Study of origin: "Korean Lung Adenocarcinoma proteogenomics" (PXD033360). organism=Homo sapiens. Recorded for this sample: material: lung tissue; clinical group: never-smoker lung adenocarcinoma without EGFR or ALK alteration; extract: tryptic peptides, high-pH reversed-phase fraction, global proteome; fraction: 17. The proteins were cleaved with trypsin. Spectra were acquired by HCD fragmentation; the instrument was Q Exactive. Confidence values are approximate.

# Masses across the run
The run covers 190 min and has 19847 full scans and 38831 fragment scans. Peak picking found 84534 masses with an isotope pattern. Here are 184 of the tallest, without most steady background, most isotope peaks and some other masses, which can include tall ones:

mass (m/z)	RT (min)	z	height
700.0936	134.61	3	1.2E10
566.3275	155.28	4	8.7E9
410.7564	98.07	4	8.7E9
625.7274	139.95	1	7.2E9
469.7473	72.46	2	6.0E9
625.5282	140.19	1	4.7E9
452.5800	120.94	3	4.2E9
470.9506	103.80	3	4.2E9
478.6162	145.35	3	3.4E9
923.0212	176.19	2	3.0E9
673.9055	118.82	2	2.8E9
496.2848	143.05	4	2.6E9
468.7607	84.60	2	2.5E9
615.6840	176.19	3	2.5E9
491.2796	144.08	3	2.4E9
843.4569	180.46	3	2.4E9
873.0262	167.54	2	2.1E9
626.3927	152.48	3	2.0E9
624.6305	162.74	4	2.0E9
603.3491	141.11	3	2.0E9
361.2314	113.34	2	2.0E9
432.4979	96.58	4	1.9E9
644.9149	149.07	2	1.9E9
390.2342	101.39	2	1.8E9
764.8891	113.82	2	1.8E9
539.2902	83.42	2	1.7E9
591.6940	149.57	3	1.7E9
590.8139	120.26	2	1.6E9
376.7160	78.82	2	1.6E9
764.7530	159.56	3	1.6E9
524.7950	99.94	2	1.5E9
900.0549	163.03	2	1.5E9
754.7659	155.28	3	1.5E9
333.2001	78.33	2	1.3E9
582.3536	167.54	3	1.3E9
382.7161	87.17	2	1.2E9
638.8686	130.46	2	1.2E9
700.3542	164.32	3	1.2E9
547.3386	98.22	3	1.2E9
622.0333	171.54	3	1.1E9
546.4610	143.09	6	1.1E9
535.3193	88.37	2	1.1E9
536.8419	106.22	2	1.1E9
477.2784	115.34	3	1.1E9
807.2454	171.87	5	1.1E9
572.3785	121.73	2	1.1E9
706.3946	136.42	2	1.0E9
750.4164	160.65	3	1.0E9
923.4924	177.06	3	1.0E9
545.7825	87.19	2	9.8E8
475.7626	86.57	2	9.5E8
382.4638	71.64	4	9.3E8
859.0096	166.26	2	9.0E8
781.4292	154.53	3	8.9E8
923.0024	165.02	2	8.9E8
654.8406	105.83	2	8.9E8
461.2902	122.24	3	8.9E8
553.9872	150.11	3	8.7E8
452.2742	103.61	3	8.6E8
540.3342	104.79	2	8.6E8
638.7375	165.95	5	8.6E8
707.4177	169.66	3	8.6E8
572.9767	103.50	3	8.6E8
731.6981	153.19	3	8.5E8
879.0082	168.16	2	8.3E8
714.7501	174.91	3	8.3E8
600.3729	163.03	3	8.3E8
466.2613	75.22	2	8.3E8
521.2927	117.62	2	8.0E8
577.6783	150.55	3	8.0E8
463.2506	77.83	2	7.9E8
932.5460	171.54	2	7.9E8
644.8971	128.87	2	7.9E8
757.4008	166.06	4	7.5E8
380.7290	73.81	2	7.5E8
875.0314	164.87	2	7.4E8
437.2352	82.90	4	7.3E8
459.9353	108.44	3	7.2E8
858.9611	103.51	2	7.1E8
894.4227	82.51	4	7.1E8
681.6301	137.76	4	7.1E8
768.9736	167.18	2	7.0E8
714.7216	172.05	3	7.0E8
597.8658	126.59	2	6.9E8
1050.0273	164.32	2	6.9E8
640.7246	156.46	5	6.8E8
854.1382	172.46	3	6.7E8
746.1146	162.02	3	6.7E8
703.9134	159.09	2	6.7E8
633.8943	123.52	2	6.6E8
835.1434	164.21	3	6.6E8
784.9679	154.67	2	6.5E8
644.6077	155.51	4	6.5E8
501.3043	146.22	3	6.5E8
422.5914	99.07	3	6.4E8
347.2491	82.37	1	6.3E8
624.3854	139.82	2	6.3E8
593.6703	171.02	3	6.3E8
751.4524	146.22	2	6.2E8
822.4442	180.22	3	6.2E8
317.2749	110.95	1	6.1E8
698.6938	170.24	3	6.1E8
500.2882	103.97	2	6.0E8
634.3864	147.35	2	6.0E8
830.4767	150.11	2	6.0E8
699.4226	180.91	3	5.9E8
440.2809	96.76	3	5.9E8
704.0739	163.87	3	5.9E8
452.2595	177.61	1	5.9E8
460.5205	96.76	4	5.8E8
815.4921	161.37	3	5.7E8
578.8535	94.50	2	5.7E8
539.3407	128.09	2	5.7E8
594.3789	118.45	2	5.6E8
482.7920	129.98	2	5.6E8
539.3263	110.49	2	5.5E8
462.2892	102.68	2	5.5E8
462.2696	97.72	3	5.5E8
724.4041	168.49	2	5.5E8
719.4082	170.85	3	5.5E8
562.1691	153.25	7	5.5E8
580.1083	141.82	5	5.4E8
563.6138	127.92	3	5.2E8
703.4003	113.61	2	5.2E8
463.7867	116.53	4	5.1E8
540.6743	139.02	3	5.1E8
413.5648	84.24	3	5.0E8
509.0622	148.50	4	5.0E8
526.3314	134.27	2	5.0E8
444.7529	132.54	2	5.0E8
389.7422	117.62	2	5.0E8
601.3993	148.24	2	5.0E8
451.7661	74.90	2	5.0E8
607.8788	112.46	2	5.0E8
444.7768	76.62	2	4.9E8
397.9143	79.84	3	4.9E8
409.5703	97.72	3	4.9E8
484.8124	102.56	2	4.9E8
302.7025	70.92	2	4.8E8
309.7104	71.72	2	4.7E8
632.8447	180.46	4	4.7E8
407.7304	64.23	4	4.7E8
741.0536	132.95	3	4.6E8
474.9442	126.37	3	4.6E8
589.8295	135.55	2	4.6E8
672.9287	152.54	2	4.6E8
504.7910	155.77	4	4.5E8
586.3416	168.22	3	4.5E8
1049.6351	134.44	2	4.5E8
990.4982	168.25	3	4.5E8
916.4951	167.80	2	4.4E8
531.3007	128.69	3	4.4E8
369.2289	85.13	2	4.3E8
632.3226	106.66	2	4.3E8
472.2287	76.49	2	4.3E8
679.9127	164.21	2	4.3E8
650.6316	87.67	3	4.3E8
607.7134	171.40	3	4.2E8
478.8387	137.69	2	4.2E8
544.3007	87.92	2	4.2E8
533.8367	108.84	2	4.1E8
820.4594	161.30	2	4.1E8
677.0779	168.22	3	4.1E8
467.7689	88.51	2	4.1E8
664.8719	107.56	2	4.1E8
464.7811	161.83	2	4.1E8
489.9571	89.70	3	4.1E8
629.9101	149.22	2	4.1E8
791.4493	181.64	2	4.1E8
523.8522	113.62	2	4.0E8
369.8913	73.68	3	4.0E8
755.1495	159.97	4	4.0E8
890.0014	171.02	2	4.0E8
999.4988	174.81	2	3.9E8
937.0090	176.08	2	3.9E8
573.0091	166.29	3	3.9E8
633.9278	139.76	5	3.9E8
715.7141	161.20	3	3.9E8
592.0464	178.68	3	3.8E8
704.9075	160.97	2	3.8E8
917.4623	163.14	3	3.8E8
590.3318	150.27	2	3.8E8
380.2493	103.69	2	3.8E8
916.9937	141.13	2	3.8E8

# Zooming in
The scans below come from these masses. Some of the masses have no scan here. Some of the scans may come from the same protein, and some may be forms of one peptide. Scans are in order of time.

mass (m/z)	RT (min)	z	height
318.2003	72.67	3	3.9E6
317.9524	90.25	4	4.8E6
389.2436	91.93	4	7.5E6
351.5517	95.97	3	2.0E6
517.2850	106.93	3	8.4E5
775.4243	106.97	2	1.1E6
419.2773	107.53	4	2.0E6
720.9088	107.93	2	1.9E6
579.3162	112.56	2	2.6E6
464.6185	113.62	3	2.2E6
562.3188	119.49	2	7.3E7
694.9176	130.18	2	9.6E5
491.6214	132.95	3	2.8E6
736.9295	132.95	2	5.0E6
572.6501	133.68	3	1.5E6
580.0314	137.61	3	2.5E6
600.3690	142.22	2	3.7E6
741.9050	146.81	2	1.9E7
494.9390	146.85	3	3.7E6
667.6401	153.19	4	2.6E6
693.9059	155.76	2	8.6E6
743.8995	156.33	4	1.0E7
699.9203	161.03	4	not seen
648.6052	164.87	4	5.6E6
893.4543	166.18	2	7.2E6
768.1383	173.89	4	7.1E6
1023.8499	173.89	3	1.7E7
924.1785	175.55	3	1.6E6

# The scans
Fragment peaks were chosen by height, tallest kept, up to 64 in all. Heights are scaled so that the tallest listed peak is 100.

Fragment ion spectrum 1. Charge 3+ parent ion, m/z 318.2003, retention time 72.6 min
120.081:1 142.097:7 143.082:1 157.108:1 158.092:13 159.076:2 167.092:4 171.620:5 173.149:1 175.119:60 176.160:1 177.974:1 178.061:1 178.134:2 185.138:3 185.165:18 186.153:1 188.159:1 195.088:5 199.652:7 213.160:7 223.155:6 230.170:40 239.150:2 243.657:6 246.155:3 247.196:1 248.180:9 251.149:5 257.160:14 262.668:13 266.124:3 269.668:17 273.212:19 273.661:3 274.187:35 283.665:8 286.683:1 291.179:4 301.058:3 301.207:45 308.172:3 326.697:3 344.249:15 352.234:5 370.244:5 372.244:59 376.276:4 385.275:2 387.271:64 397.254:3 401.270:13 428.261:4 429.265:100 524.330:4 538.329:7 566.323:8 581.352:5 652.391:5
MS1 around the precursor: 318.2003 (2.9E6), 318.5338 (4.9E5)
Assigned peaks:
175.119	y1
274.187	y2
387.271	y3
524.330	y4
262.668	y4^2
581.352	y5
291.179	y5^2
652.391	y6
326.697	y6^2
301.207	b1
372.244	b2
429.265	b3
566.323	b4
283.665	b4^2
157.108	y1-H2O
158.092	y1-NH3
257.160	y2-NH3
370.244	y3-NH3
273.212	a1
344.249	a2
401.270	a3
538.329	a4
167.092	GH-CO internal
185.165	LV-CO internal
195.088	GH internal
213.160	LV internal
223.155	HL-CO internal
251.149	HL internal
266.124	AGH internal
308.172	GHL internal
230.170	cleaved tag
Best hit: (tmt)-AAGHLVR
Confidence: 99%

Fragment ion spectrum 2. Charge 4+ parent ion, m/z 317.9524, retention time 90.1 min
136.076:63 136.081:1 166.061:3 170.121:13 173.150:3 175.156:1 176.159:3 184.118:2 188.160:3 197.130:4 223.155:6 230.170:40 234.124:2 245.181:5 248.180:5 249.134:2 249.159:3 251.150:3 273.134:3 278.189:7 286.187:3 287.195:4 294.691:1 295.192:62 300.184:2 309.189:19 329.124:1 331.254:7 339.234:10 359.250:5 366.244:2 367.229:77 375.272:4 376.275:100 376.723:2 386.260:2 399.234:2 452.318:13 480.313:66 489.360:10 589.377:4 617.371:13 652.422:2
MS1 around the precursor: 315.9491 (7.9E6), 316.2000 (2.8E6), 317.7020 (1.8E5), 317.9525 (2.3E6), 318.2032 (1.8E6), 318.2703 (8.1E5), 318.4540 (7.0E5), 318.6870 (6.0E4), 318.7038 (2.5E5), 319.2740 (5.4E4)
Assigned peaks: none
Best hit: not identified

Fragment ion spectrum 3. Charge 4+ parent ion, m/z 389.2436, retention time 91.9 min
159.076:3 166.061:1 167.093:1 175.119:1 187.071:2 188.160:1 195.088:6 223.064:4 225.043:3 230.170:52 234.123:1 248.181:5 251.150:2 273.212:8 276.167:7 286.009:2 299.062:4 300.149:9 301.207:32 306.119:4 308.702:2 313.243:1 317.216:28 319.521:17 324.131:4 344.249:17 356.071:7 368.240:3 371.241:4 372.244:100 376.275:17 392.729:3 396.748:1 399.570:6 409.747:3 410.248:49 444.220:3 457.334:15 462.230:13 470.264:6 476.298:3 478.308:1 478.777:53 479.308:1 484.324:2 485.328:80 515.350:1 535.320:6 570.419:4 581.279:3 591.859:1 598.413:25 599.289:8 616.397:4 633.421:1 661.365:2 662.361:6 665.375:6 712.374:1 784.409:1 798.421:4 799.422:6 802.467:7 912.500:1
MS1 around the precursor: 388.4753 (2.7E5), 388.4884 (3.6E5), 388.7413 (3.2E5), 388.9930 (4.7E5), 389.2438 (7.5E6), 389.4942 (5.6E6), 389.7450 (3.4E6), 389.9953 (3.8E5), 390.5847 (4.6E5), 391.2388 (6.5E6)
Assigned peaks:
376.275	y1
633.421	y3
317.216	y3^2
410.248	y5^2
478.777	y6^2
319.521	y6^3
535.320	y7^2
591.859	y8^2
301.207	b1
372.244	b2
485.328	b3
598.413	b4
368.240	b5^2
396.748	b6^2
515.350	y2-NH3
616.397	y3-NH3
308.702	y3-NH3^2
802.467	y5-NH3
470.264	y6-NH3^2
273.212	a1
344.249	a2
457.334	a3
570.419	a4
159.076	GE-CO internal
167.093	HG-CO internal
187.071	GE internal
195.088	HG internal
251.150	LH internal
306.119	HGE-H2O internal
324.131	HGE internal
444.220	GETR internal
230.170	cleaved tag
Best hit: (tmt)-AALLHGETRK(tmt)
Confidence: 99%

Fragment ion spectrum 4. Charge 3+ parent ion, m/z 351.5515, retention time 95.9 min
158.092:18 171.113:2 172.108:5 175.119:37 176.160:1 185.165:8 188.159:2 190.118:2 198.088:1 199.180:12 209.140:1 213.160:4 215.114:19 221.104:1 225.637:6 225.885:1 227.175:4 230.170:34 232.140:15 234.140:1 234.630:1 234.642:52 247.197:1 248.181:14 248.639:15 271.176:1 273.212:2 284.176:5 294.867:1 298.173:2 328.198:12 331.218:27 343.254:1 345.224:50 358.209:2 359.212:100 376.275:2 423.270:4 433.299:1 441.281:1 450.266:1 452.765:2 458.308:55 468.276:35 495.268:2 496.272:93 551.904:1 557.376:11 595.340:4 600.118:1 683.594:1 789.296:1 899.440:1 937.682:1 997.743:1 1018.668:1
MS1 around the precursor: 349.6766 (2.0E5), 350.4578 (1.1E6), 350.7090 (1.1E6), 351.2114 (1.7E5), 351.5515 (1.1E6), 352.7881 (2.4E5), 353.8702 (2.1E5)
Assigned peaks:
175.119	y1
232.140	y2
345.224	y3
458.308	y4
557.376	y5
359.212	b1
496.272	b2
248.639	b2^2
595.340	b3
298.173	b3^2
158.092	y1-NH3
215.114	y2-NH3
328.198	y3-NH3
441.281	y4-NH3
331.218	a1
468.276	a2
171.113	LG internal
185.165	VL-CO internal
199.180	LL-CO internal
213.160	VL internal
227.175	LL internal
230.170	cleaved tag
Best hit: (tmt)-EHVLLGR
Confidence: 99%

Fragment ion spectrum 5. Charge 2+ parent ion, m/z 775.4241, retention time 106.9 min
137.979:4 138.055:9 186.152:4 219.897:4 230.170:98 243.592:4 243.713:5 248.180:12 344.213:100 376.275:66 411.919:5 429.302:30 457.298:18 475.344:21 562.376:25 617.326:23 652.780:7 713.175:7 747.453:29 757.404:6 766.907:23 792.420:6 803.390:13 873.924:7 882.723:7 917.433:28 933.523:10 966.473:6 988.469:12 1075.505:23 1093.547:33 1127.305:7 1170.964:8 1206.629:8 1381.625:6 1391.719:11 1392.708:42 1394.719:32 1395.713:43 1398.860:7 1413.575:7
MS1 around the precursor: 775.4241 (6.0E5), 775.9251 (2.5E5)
Assigned peaks:
376.275	y1
475.344	y2
562.376	y3
747.453	y5
933.523	y7
1093.547	y8
1206.629	y9
344.213	b1
457.298	b2
617.326	b3
803.390	b5
917.433	b6
988.469	b7
1075.505	b8
429.302	a2
766.907	parent-NH3^2
230.170	cleaved tag
Best hit: (tmt)-NIC(cam)GENASVK(tmt)
Confidence: 99%

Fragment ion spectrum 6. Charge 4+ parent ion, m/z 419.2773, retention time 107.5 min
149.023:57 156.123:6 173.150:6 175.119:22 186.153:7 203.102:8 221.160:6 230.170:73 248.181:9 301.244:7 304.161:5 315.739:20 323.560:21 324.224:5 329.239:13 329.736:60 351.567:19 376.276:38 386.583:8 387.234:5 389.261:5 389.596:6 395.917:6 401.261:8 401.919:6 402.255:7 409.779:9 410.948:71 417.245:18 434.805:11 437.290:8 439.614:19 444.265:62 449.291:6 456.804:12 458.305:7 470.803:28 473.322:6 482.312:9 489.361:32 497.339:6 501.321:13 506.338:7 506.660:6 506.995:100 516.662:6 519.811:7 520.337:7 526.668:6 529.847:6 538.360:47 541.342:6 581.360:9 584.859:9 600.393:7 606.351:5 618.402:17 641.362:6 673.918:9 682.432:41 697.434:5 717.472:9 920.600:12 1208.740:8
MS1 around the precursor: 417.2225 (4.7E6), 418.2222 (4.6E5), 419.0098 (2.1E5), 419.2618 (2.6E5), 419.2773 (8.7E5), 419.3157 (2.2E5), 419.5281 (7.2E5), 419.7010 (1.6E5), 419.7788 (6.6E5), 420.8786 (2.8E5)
Assigned peaks:
376.276	y1
489.361	y2
618.402	y3
717.472	y4
437.290	y5^2
410.948	y6^3
449.291	y7^3
329.239	b1
444.265	b2
401.261	b3^2
395.917	b6^3
600.393	y3-H2O
470.803	b4-NH3^2
520.337	b5-NH3^2
584.859	b6-NH3^2
301.244	a1
230.170	cleaved tag
Best hit: (tmt)-VDK(tmt)RVELK(tmt)
Confidence: 99%

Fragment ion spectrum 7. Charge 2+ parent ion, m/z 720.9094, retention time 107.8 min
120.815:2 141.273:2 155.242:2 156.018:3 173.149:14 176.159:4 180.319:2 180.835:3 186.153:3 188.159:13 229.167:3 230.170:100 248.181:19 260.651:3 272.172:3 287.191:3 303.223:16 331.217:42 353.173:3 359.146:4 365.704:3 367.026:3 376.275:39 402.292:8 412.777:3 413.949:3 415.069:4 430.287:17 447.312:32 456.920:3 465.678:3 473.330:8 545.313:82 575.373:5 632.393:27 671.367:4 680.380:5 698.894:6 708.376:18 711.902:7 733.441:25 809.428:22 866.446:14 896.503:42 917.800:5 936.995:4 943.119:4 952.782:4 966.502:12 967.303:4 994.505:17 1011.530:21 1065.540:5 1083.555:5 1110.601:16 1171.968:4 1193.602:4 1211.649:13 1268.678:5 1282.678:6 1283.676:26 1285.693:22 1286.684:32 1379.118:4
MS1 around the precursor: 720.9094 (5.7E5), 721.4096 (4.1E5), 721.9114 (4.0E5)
Assigned peaks:
376.275	y1
447.312	y2
575.373	y3
632.393	y4
733.441	y5
896.503	y6
1011.530	y7
1110.601	y8
331.217	b1
430.287	b2
545.313	b3
708.376	b4
809.428	b5
866.446	b6
994.505	b7
1065.540	b8
303.223	a1
402.292	a2
680.380	a4
966.502	a7
711.902	parent-H2O^2
230.170	cleaved tag
Best hit: (tmt)-TVDYTGQAK(tmt)
Confidence: 99%

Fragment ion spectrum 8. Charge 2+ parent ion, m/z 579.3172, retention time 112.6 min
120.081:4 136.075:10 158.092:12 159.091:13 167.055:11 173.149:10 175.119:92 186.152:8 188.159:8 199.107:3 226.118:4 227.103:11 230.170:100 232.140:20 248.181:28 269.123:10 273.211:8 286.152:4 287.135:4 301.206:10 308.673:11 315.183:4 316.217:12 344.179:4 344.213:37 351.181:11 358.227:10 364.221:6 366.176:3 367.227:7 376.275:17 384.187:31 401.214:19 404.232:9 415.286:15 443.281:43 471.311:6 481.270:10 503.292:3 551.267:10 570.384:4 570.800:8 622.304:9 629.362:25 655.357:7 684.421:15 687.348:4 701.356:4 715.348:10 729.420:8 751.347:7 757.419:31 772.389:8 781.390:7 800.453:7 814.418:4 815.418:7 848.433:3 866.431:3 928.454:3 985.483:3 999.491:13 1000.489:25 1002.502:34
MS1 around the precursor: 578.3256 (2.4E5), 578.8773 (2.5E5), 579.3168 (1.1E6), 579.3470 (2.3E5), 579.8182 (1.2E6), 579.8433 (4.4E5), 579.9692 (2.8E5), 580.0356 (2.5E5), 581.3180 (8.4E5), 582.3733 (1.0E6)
Assigned peaks:
175.119	y1
401.214	y3
715.348	y5
814.418	y6
344.213	b1
443.281	b2
629.362	b3
757.419	b4
158.092	y1-NH3
286.152	y2-H2O
287.135	y2-NH3
384.187	y3-NH3
316.217	a1
415.286	a2
729.420	a4
570.800	parent-NH3^2
199.107	PE-CO internal
226.118	QP internal
227.103	PE internal
159.091	imm(W)
230.170	cleaved tag
Best hit: (tmt)-NVWQPER
Confidence: 90%

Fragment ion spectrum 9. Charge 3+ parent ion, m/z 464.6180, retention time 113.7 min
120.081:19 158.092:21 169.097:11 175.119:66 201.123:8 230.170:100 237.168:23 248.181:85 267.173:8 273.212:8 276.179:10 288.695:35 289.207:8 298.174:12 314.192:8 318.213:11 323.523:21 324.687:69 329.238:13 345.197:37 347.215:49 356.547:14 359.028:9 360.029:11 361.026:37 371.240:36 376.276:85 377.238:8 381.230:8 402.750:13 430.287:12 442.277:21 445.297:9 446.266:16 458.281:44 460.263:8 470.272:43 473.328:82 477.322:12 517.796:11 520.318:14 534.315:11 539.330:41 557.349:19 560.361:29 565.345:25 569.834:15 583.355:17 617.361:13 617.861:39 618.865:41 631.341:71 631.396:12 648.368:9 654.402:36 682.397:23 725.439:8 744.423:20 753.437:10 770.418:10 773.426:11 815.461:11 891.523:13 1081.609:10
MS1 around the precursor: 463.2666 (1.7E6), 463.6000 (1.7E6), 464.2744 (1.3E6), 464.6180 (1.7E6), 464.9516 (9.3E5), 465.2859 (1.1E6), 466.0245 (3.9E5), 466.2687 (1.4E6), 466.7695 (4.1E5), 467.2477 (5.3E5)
Assigned peaks:
376.276	y1
473.328	y2
237.168	y2^2
560.361	y3
631.396	y4
377.238	b1
267.173	b2^2
648.368	b3
324.687	b3^2
381.230	b4^2
460.263	b6^2
631.341	b3-NH3
744.423	b4-NH3
815.461	b5-NH3
120.081	imm(F)
230.170	cleaved tag
Best hit: (tmt)-FRDIASPK(tmt)
Confidence: 99%

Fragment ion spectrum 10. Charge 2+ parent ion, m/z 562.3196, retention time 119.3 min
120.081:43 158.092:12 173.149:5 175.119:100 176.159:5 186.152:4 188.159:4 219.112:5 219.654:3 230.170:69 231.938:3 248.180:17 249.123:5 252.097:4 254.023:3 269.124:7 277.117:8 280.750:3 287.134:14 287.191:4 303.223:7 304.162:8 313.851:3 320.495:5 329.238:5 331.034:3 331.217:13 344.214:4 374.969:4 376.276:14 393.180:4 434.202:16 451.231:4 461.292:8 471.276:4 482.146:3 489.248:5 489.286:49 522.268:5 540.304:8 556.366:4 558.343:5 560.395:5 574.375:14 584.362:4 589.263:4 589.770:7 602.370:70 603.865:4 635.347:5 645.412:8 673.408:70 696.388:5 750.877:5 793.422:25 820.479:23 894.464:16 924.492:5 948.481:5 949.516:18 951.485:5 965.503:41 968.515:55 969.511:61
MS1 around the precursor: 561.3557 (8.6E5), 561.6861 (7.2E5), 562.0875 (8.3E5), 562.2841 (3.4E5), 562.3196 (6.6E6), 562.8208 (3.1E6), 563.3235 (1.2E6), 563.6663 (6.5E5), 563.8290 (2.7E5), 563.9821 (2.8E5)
Assigned peaks:
175.119	y1
304.162	y2
451.231	y3
522.268	y4
635.347	y5
793.422	y7
331.217	b1
489.286	b3
602.370	b4
673.408	b5
820.479	b6
949.516	b7
158.092	y1-NH3
287.134	y2-NH3
434.202	y3-NH3
471.276	b3-H2O
584.362	b4-H2O
303.223	a1
461.292	a3
574.375	a4
645.412	a5
219.112	AF internal
249.123	FE-CO internal
277.117	FE internal
120.081	imm(F)
230.170	cleaved tag
Best hit: (tmt)-TGTLAFER
Confidence: 99%

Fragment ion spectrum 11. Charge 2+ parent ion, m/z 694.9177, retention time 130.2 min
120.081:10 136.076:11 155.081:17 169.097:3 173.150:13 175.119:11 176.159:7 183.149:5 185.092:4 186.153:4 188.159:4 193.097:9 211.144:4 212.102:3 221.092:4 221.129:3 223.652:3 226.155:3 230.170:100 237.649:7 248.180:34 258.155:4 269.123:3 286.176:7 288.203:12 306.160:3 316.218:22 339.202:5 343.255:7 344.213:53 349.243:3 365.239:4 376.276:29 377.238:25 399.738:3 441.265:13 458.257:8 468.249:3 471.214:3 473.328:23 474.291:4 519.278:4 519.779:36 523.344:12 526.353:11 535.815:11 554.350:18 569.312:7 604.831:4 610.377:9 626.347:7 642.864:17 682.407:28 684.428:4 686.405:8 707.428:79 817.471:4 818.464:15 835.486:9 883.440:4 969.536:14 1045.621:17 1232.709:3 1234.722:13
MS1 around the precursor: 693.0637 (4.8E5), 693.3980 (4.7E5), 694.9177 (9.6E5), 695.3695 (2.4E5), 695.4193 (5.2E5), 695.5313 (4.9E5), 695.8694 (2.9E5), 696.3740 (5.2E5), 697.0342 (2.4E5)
Assigned peaks:
376.276	y1
523.344	y2
610.377	y3
707.428	y4
835.486	y5
1045.621	y7
344.213	b1
441.265	b2
554.350	b3
682.407	b4
817.471	y5-H2O
818.464	y5-NH3
316.218	a1
526.353	a3
686.405	parent-NH3^2
183.149	PI-CO internal
185.092	PS internal
211.144	PI internal
339.202	PIQ internal
120.081	imm(F)
230.170	cleaved tag
Best hit: (tmt)-NPIQPSFK(tmt)
Confidence: 99%

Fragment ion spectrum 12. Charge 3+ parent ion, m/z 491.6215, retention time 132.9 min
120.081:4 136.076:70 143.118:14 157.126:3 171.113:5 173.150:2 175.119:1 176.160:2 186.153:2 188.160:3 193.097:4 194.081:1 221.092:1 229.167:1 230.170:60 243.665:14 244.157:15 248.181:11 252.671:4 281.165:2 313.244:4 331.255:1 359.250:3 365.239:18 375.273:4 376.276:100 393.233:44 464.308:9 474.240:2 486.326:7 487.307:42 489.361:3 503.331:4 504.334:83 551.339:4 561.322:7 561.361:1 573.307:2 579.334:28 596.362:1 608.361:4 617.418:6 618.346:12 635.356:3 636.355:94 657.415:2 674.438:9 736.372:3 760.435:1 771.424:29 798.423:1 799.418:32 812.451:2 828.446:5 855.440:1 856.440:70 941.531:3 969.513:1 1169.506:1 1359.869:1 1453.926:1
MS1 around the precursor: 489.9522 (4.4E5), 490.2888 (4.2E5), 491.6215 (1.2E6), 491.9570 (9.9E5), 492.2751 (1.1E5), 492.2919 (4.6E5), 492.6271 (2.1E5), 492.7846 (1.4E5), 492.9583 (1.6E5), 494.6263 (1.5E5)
Assigned peaks:
376.276	y1
504.334	y2
252.671	y2^2
617.418	y3
674.438	y4
393.233	b1
579.334	b3
636.355	b4
799.418	b5
856.440	b6
359.250	y1-NH3
486.326	y2-H2O
487.307	y2-NH3
244.157	y2-NH3^2
657.415	y4-NH3
561.322	b3-H2O
618.346	b4-H2O
365.239	a1
464.308	a2
551.339	a3
608.361	a4
771.424	a5
828.446	a6
143.118	GL-CO internal
171.113	GL internal
193.097	GY-CO internal
221.092	GY internal
136.076	imm(Y)
230.170	cleaved tag
Best hit: (tmt)-YVSGYGLQK(tmt)
Confidence: 99%

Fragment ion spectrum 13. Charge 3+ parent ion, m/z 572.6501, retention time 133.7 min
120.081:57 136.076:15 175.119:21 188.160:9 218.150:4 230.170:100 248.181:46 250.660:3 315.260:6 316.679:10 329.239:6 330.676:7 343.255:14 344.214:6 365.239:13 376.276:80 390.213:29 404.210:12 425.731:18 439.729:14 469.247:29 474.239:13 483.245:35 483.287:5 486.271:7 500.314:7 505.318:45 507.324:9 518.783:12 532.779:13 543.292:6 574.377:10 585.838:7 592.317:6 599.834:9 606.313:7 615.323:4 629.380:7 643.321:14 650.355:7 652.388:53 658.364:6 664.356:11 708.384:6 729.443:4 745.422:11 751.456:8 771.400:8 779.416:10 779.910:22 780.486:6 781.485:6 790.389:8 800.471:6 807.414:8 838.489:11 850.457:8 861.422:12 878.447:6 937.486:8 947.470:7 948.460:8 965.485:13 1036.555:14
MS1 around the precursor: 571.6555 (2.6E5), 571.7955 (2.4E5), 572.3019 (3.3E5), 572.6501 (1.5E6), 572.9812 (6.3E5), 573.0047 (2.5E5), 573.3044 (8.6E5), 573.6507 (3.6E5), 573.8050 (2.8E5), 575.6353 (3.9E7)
Assigned peaks:
376.276	y1
505.318	y2
652.388	y3
751.456	y4
838.489	y5
500.314	b2
250.660	b2^2
330.676	b3^2
807.414	b4
404.210	b4^2
878.447	b5
439.729	b5^2
965.485	b6
483.245	b6^2
532.779	b7^2
606.313	b8^2
483.287	b2-NH3
643.321	b3-NH3
790.389	b4-NH3
861.422	b5-NH3
947.470	b6-H2O
948.460	b6-NH3
474.239	b6-H2O^2
779.416	a4
850.457	a5
937.486	a6
120.081	imm(F)
230.170	cleaved tag
Best hit: (tmt)-RNC(cam)FASVFEK(tmt)
Confidence: 98%

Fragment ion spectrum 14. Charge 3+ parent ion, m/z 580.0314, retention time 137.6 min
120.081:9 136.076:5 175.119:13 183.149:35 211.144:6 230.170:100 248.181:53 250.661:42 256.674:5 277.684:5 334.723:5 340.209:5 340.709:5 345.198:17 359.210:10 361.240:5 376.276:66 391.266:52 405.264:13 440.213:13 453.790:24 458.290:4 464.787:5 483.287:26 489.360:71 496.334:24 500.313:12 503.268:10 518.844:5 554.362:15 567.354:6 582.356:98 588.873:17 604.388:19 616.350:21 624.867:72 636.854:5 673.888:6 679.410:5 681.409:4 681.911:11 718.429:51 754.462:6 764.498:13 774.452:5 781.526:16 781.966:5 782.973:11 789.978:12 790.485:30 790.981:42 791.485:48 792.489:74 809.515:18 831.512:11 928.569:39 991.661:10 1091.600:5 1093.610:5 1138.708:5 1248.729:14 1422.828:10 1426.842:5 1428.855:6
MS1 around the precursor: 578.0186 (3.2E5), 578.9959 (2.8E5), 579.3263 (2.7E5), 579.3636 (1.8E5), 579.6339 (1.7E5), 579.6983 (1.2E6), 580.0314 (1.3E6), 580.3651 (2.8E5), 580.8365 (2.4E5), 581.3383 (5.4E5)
Assigned peaks:
376.276	y1
489.360	y2
604.388	y3
718.429	y4
831.512	y5
928.569	y6
464.787	y6^2
1138.708	y8
500.313	b3
250.661	b3^2
809.515	b6
405.264	b6^2
453.790	b7^2
567.354	b9^2
1248.729	b10
624.867	b10^2
681.409	b11^2
483.287	b3-NH3
582.356	b4-NH3
679.410	b5-NH3
340.209	b5-NH3^2
792.489	b6-NH3
616.350	b10-NH3^2
781.526	a6
183.149	PL-CO internal
211.144	PL internal
440.213	PIND internal
230.170	cleaved tag
340.709	b5-NH3^2+i
681.911	b11^2+i
Best hit: (tmt)-GGRVPLPINDLK(tmt) as its M+1 isotope
Confidence: 99%

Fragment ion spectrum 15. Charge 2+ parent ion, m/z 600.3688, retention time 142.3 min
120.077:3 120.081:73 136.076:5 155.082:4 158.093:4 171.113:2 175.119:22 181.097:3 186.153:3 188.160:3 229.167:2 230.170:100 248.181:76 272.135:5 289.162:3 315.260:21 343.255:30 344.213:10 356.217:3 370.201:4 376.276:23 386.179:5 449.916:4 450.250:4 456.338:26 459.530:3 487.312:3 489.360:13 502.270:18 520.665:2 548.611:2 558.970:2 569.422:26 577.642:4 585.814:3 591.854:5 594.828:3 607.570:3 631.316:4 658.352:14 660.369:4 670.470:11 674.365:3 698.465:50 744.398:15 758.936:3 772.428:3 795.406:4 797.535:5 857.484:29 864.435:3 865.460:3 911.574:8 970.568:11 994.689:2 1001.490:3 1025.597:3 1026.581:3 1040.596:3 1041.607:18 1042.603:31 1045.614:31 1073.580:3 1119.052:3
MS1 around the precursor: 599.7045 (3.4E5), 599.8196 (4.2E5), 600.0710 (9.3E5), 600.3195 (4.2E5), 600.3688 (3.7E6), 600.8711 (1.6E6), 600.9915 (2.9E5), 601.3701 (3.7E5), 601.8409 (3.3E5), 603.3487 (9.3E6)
Assigned peaks:
175.119	y1
289.162	y2
502.270	y4
631.316	y5
744.398	y6
857.484	y7
343.255	b1
456.338	b2
569.422	b3
698.465	b4
797.535	b5
911.574	b6
158.093	y1-NH3
272.135	y2-NH3
386.179	y3-NH3
315.260	a1
670.470	a4
591.854	parent-NH3^2
356.217	LLE internal
230.170	cleaved tag
Best hit: (tmt)-ILLEVNNR
Confidence: 99%

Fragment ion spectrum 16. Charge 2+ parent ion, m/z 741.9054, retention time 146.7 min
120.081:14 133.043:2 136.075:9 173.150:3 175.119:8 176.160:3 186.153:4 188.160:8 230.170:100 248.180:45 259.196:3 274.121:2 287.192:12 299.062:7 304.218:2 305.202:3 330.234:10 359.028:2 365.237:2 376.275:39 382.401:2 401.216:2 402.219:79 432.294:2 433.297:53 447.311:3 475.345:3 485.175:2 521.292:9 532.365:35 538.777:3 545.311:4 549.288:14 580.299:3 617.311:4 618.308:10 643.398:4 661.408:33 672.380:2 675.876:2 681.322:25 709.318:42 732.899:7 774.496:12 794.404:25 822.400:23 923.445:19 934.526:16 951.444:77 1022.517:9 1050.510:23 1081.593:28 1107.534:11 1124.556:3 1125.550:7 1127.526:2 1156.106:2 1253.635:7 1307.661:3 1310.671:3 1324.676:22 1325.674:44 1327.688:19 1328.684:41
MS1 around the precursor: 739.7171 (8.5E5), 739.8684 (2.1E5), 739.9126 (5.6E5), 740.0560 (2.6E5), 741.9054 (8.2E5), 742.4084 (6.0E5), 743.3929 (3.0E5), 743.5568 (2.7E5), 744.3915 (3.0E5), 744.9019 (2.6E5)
Assigned peaks:
376.275	y1
433.297	y2
532.365	y3
661.408	y4
774.496	y5
934.526	y6
1081.593	y7
287.192	b1
402.219	b2
549.288	b3
709.318	b4
822.400	b5
951.444	b6
1050.510	b7
1107.534	b8
643.398	y4-H2O
259.196	a1
521.292	a3
681.322	a4
794.404	a5
923.445	a6
1022.517	a7
732.899	parent-H2O^2
274.121	C(cam)I internal
120.081	imm(F)
133.043	imm(C(cam))
230.170	cleaved tag
Best hit: (tmt)-GDFC(cam)IEVGK(tmt)
Confidence: 99%

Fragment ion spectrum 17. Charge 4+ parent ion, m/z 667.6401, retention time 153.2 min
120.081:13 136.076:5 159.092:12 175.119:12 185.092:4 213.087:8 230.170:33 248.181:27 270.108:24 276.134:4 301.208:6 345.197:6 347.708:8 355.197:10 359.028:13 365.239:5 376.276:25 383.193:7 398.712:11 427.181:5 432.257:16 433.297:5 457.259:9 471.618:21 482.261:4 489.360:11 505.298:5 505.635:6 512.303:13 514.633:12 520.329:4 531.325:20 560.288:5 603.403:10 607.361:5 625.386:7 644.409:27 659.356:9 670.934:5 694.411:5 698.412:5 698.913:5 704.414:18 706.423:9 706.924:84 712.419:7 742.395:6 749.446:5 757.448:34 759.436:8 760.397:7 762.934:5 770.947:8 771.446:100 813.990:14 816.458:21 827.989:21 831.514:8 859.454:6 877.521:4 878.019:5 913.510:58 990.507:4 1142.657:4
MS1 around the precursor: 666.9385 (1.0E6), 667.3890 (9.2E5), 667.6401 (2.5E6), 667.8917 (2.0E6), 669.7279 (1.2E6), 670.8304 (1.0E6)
Assigned peaks:
175.119	y1
432.257	y4
531.325	y5
644.409	y6
759.436	y7
816.458	y8
913.510	y9
457.259	y9^2
706.924	b8^2
471.618	b8^3
771.446	b9^2
514.633	b9^3
827.989	b10^2
877.521	b11^2
698.412	b8-NH3^2
762.934	b9-NH3^2
270.108	PGD internal
383.193	PGDI internal
482.261	PGDIV internal
159.092	imm(W)
230.170	cleaved tag
698.913	b8-NH3^2+i
878.019	b11^2+i
Best hit: (tmt)-K(tmt)WRPIASDEIVPGDIVSIGR as its M+1 isotope
Confidence: 99%

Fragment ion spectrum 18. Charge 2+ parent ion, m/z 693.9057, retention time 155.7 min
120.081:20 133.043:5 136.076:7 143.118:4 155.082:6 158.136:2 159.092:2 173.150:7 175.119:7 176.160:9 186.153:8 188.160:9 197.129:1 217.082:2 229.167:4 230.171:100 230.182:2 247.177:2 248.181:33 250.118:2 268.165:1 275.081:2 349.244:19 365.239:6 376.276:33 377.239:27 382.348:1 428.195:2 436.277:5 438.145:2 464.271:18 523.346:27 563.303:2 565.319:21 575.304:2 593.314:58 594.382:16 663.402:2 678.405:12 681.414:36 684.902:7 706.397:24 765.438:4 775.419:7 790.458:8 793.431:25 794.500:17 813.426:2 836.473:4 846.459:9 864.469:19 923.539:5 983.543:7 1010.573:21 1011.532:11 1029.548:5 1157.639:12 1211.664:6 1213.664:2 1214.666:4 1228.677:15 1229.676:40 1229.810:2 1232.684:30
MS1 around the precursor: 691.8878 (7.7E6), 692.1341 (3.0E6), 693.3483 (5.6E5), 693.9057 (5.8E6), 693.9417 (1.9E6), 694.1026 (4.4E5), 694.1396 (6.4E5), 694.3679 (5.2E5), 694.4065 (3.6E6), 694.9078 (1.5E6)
Assigned peaks:
376.276	y1
523.346	y2
594.382	y3
681.414	y4
794.500	y5
923.539	y6
1010.573	y7
377.239	b1
464.271	b2
593.314	b3
706.397	b4
793.431	b5
864.469	b6
1011.532	b7
663.402	y4-H2O
575.304	b3-H2O
775.419	b5-H2O
846.459	b6-H2O
349.244	a1
436.277	a2
565.319	a3
678.405	a4
765.438	a5
836.473	a6
983.543	a7
684.902	parent-H2O^2
217.082	SE internal
120.081	imm(F)
230.171	cleaved tag
Best hit: (tmt)-FSEISAFK(tmt)
Confidence: 99%

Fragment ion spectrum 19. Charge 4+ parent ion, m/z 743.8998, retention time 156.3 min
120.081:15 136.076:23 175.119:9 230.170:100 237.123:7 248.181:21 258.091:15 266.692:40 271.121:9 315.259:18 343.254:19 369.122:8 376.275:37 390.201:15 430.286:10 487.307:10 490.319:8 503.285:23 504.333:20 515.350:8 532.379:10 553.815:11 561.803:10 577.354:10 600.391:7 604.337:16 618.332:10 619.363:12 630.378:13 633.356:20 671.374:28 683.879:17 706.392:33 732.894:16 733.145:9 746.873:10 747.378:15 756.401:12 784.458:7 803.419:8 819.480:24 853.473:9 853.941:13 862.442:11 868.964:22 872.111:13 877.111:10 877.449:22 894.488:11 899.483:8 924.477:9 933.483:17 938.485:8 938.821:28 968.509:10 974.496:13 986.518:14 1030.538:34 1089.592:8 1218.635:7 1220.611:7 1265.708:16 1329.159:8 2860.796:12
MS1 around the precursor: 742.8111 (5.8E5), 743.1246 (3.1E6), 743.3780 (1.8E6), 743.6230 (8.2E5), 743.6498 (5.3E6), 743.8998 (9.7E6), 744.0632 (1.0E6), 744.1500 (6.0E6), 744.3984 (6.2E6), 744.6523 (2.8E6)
Assigned peaks:
376.275	y1
532.379	y2
266.692	y2^2
1265.708	y9
633.356	y9^2
683.879	y10^2
868.964	y13^2
933.483	y14^2
877.111	y20^3
343.254	b1
430.286	b2
577.354	b3
706.392	b4
819.480	b5
553.815	b7^2
618.332	b8^2
746.873	b10^2
803.419	b11^2
853.941	b12^2
974.496	b15^2
1220.611	b19^2
515.350	y2-NH3
630.378	y3-NH3
894.488	y5-NH3
924.477	y14-H2O^2
1089.592	b7-NH3
1218.635	b8-NH3
315.259	a1
258.091	PC(cam) internal
390.201	FEL internal
120.081	imm(F)
136.076	imm(Y)
230.170	cleaved tag
747.378	b10^2+i
877.449	y20^3+i
Best hit: (tmt)-ISFELMREPC(cam)ITPSGITYDRK(tmt) as its M+1 isotope
Confidence: 99%

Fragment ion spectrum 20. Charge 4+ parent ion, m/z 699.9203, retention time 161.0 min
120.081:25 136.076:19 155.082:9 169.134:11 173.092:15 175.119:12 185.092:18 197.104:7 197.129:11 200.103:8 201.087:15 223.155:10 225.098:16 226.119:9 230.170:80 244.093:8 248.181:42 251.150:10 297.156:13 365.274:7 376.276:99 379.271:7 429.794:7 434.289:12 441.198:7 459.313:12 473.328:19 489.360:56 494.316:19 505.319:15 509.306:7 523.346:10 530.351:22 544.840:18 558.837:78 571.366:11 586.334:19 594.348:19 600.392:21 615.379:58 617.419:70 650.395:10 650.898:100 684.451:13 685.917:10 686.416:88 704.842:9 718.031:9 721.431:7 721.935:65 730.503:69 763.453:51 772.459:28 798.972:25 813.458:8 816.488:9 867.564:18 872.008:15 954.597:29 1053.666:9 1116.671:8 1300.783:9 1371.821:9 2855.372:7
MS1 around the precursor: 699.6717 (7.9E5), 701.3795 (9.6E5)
Assigned peaks:
376.276	y1
489.360	y2
617.419	y3
730.503	y4
867.564	y5
434.289	y5^2
954.597	y6
1053.666	y7
379.271	b3^2
429.794	b4^2
494.316	b5^2
1116.671	b6
558.837	b6^2
615.379	b7^2
1300.783	b8
650.898	b8^2
1371.821	b9
686.416	b9^2
721.935	b10^2
772.459	b11^2
872.008	b13^2
600.392	y3-NH3
763.453	b11-H2O^2
798.972	b12-H2O^2
155.082	AT-H2O internal
173.092	AT internal
197.104	SH-CO internal
200.103	AQ internal
223.155	HL-CO internal
225.098	SH internal
251.150	HL internal
230.170	cleaved tag
Best hit: (tmt)-AK(tmt)VTEELAAATAQVSHLQLK(tmt) as its M+1 isotope
Confidence: 99%

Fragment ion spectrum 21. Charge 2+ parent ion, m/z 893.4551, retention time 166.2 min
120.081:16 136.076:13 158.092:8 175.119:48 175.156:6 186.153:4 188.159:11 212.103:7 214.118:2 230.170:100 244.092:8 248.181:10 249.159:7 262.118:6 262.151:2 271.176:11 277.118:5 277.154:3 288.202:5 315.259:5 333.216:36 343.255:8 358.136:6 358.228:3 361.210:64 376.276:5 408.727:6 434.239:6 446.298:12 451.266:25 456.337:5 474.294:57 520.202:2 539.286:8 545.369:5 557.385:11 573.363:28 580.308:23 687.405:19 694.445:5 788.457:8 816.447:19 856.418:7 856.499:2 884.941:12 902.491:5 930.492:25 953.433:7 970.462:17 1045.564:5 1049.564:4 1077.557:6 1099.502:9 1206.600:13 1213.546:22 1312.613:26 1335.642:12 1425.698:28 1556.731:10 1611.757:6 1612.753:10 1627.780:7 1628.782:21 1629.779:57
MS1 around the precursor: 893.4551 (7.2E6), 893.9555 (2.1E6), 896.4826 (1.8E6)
Assigned peaks:
175.119	y1
288.202	y2
451.266	y3
580.308	y4
856.418	y6
970.462	y7
1099.502	y8
1213.546	y9
1312.613	y10
1425.698	y11
361.210	b1
474.294	b2
573.363	b3
687.405	b4
816.447	b5
930.492	b6
1077.557	b7
1206.600	b8
1335.642	b9
158.092	y1-NH3
271.176	y2-NH3
434.239	y3-NH3
953.433	y7-NH3
333.216	a1
446.298	a2
545.369	a3
788.457	a5
902.491	a6
1049.564	a7
884.941	parent-NH3^2
214.118	VN internal
244.092	NE internal
249.159	YL-CO internal
262.118	NF internal
277.118	FE internal
277.154	YL internal
358.136	NEN internal
520.202	ENFE internal
120.081	imm(F)
136.076	imm(Y)
230.170	cleaved tag
Best hit: (tmt)-MLVNENFEEYLR
Confidence: 99%

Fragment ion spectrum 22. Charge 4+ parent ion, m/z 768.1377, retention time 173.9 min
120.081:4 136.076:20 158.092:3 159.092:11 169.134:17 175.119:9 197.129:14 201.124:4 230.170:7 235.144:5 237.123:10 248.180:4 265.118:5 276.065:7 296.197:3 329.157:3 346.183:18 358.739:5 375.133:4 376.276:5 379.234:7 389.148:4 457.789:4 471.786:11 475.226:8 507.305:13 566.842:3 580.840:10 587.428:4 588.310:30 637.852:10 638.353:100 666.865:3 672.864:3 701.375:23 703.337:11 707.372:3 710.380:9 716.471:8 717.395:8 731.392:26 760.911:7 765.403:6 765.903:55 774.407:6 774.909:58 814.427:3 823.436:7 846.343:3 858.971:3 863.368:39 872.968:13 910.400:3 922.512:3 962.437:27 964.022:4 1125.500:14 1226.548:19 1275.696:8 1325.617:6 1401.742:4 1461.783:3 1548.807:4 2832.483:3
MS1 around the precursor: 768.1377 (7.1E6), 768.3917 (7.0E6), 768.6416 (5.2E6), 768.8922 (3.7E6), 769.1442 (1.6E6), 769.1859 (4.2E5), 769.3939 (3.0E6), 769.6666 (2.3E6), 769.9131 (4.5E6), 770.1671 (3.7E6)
Assigned peaks:
175.119	y1
346.183	y3
475.226	y4
588.310	y5
703.337	y6
863.368	y7
962.437	y8
1125.500	y9
1226.548	y10
1325.617	y11
587.428	b1
716.471	b2
358.739	b2^2
471.786	b4^2
507.305	b5^2
580.840	b6^2
1275.696	b7
638.353	b7^2
1461.783	b8
731.392	b8^2
1548.807	b9
774.909	b9^2
823.436	b10^2
872.968	b11^2
922.512	b12^2
158.092	y1-NH3
329.157	y3-NH3
846.343	y7-NH3
765.903	b9-H2O^2
814.427	b10-H2O^2
964.022	b13-H2O^2
169.134	PV-CO internal
197.129	PV internal
201.124	VT internal
237.123	TY-CO internal
265.118	TY internal
276.065	C(cam)D internal
296.197	PVV internal
375.133	VC(cam)D internal
389.148	DWS internal
120.081	imm(F)
136.076	imm(Y)
159.092	imm(W)
230.170	cleaved tag
Best hit: (tmt)-K(tmt)EPEAFDWSPVVTYVC(cam)DLEGNR
Confidence: 99%

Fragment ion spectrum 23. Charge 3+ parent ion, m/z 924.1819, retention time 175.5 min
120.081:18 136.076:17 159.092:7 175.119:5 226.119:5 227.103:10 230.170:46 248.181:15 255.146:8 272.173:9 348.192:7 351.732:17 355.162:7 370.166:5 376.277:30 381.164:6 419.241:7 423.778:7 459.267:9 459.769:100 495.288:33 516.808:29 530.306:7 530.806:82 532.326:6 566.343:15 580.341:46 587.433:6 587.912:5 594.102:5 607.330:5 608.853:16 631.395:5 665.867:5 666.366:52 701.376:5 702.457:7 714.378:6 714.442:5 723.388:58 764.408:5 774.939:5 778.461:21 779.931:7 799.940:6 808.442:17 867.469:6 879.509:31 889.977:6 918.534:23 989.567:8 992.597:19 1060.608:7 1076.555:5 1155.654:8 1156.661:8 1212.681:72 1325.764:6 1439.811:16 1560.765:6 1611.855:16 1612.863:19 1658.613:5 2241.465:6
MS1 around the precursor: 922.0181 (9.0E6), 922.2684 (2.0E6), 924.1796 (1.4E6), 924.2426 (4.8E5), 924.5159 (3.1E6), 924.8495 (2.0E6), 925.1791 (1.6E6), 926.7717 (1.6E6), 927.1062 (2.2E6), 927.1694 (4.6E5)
Assigned peaks:
175.119	y1
272.173	y2
419.241	y3
532.326	y4
631.395	y5
778.461	y6
879.509	y7
992.597	y8
1155.654	y9
1212.681	y10
1325.764	y11
1439.811	y12
1611.855	y14
587.433	b1
702.457	b2
351.732	b2^2
918.534	b4
459.769	b4^2
989.567	b5
495.288	b5^2
1060.608	b6
530.806	b6^2
580.341	b7^2
608.853	b8^2
666.366	b9^2
723.388	b10^2
779.931	b11^2
808.442	b12^2
889.977	b13^2
255.146	y2-NH3
714.378	b10-H2O^2
348.192	TFV internal
120.081	imm(F)
136.076	imm(Y)
230.170	cleaved tag
1156.661	y9+i
1612.863	y14+i
Best hit: (tmt)-K(tmt)DTDAAVGDNIGYITFVLFPR
Confidence: 90%

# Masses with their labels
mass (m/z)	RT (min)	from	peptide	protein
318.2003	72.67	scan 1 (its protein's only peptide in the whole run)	(tmt)-AAGHLVR	SARDH (rests on one peptide)
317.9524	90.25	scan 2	unlabelled	-
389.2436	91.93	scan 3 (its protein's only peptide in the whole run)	(tmt)-AALLHGETRK(tmt)	RPP30 (rests on one peptide)
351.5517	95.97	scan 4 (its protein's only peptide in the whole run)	(tmt)-EHVLLGR	ARHGEF40 (rests on one peptide)
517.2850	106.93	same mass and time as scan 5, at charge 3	(tmt)-NIC(cam)GENASVK(tmt)	PIK3C2A
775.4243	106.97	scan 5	(tmt)-NIC(cam)GENASVK(tmt)	PIK3C2A
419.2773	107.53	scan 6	(tmt)-VDK(tmt)RVELK(tmt)	IGHG3
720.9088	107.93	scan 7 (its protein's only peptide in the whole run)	(tmt)-TVDYTGQAK(tmt)	STX11 (rests on one peptide)
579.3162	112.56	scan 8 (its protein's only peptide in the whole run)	(tmt)-NVWQPER	SGCE (rests on one peptide)
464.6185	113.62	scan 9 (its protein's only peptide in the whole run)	(tmt)-FRDIASPK(tmt)	CRTAC1 (rests on one peptide)
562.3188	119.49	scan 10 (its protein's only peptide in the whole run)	(tmt)-TGTLAFER	ALOX5AP (rests on one peptide)
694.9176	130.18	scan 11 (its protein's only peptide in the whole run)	(tmt)-NPIQPSFK(tmt)	MTNAP1 (rests on one peptide)
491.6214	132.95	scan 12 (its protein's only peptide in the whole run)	(tmt)-YVSGYGLQK(tmt)	PIGT (rests on one peptide)
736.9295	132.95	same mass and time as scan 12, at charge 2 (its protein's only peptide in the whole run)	(tmt)-YVSGYGLQK(tmt)	PIGT (rests on one peptide)
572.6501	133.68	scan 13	(tmt)-RNC(cam)FASVFEK(tmt)	ARPC2
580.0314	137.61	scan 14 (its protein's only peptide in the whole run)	(tmt)-GGRVPLPINDLK(tmt) as its M+1 isotope	SGCE (rests on one peptide)
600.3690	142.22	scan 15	(tmt)-ILLEVNNR	ARPC2
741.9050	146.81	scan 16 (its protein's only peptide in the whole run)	(tmt)-GDFC(cam)IEVGK(tmt)	NME3 (rests on one peptide)
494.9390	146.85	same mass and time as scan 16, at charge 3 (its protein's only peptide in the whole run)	(tmt)-GDFC(cam)IEVGK(tmt)	NME3 (rests on one peptide)
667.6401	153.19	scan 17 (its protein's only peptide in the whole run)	(tmt)-K(tmt)WRPIASDEIVPGDIVSIGR as its M+1 isotope	ATP13A1 (rests on one peptide)
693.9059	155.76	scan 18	(tmt)-FSEISAFK(tmt)	HCFC1
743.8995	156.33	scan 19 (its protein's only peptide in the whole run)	(tmt)-ISFELMREPC(cam)ITPSGITYDRK(tmt) as its M+1 isotope	STUB1 (rests on one peptide)
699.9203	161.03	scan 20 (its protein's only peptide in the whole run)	(tmt)-AK(tmt)VTEELAAATAQVSHLQLK(tmt) as its M+1 isotope	FKBP15 (rests on one peptide)
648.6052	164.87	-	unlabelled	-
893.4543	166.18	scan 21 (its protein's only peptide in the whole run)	(tmt)-MLVNENFEEYLR	RBP1 (rests on one peptide)
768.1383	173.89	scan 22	(tmt)-K(tmt)EPEAFDWSPVVTYVC(cam)DLEGNR	NNMT
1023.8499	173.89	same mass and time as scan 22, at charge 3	(tmt)-K(tmt)EPEAFDWSPVVTYVC(cam)DLEGNR	NNMT
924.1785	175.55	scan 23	(tmt)-K(tmt)DTDAAVGDNIGYITFVLFPR	ARPC2

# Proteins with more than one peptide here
- Scans 8 and 14: 2 peptides of Epsilon-sarcoglycan (SGCE, O43556). These scans cover residues 189-195 and 208-219 of its 437 residues.
- Scans 13, 15 and 23: 3 peptides of Actin-related protein 2/3 complex subunit 2 (ARPC2, O15144). These scans cover residues 2-9, 118-127 and 210-230 of its 300 residues.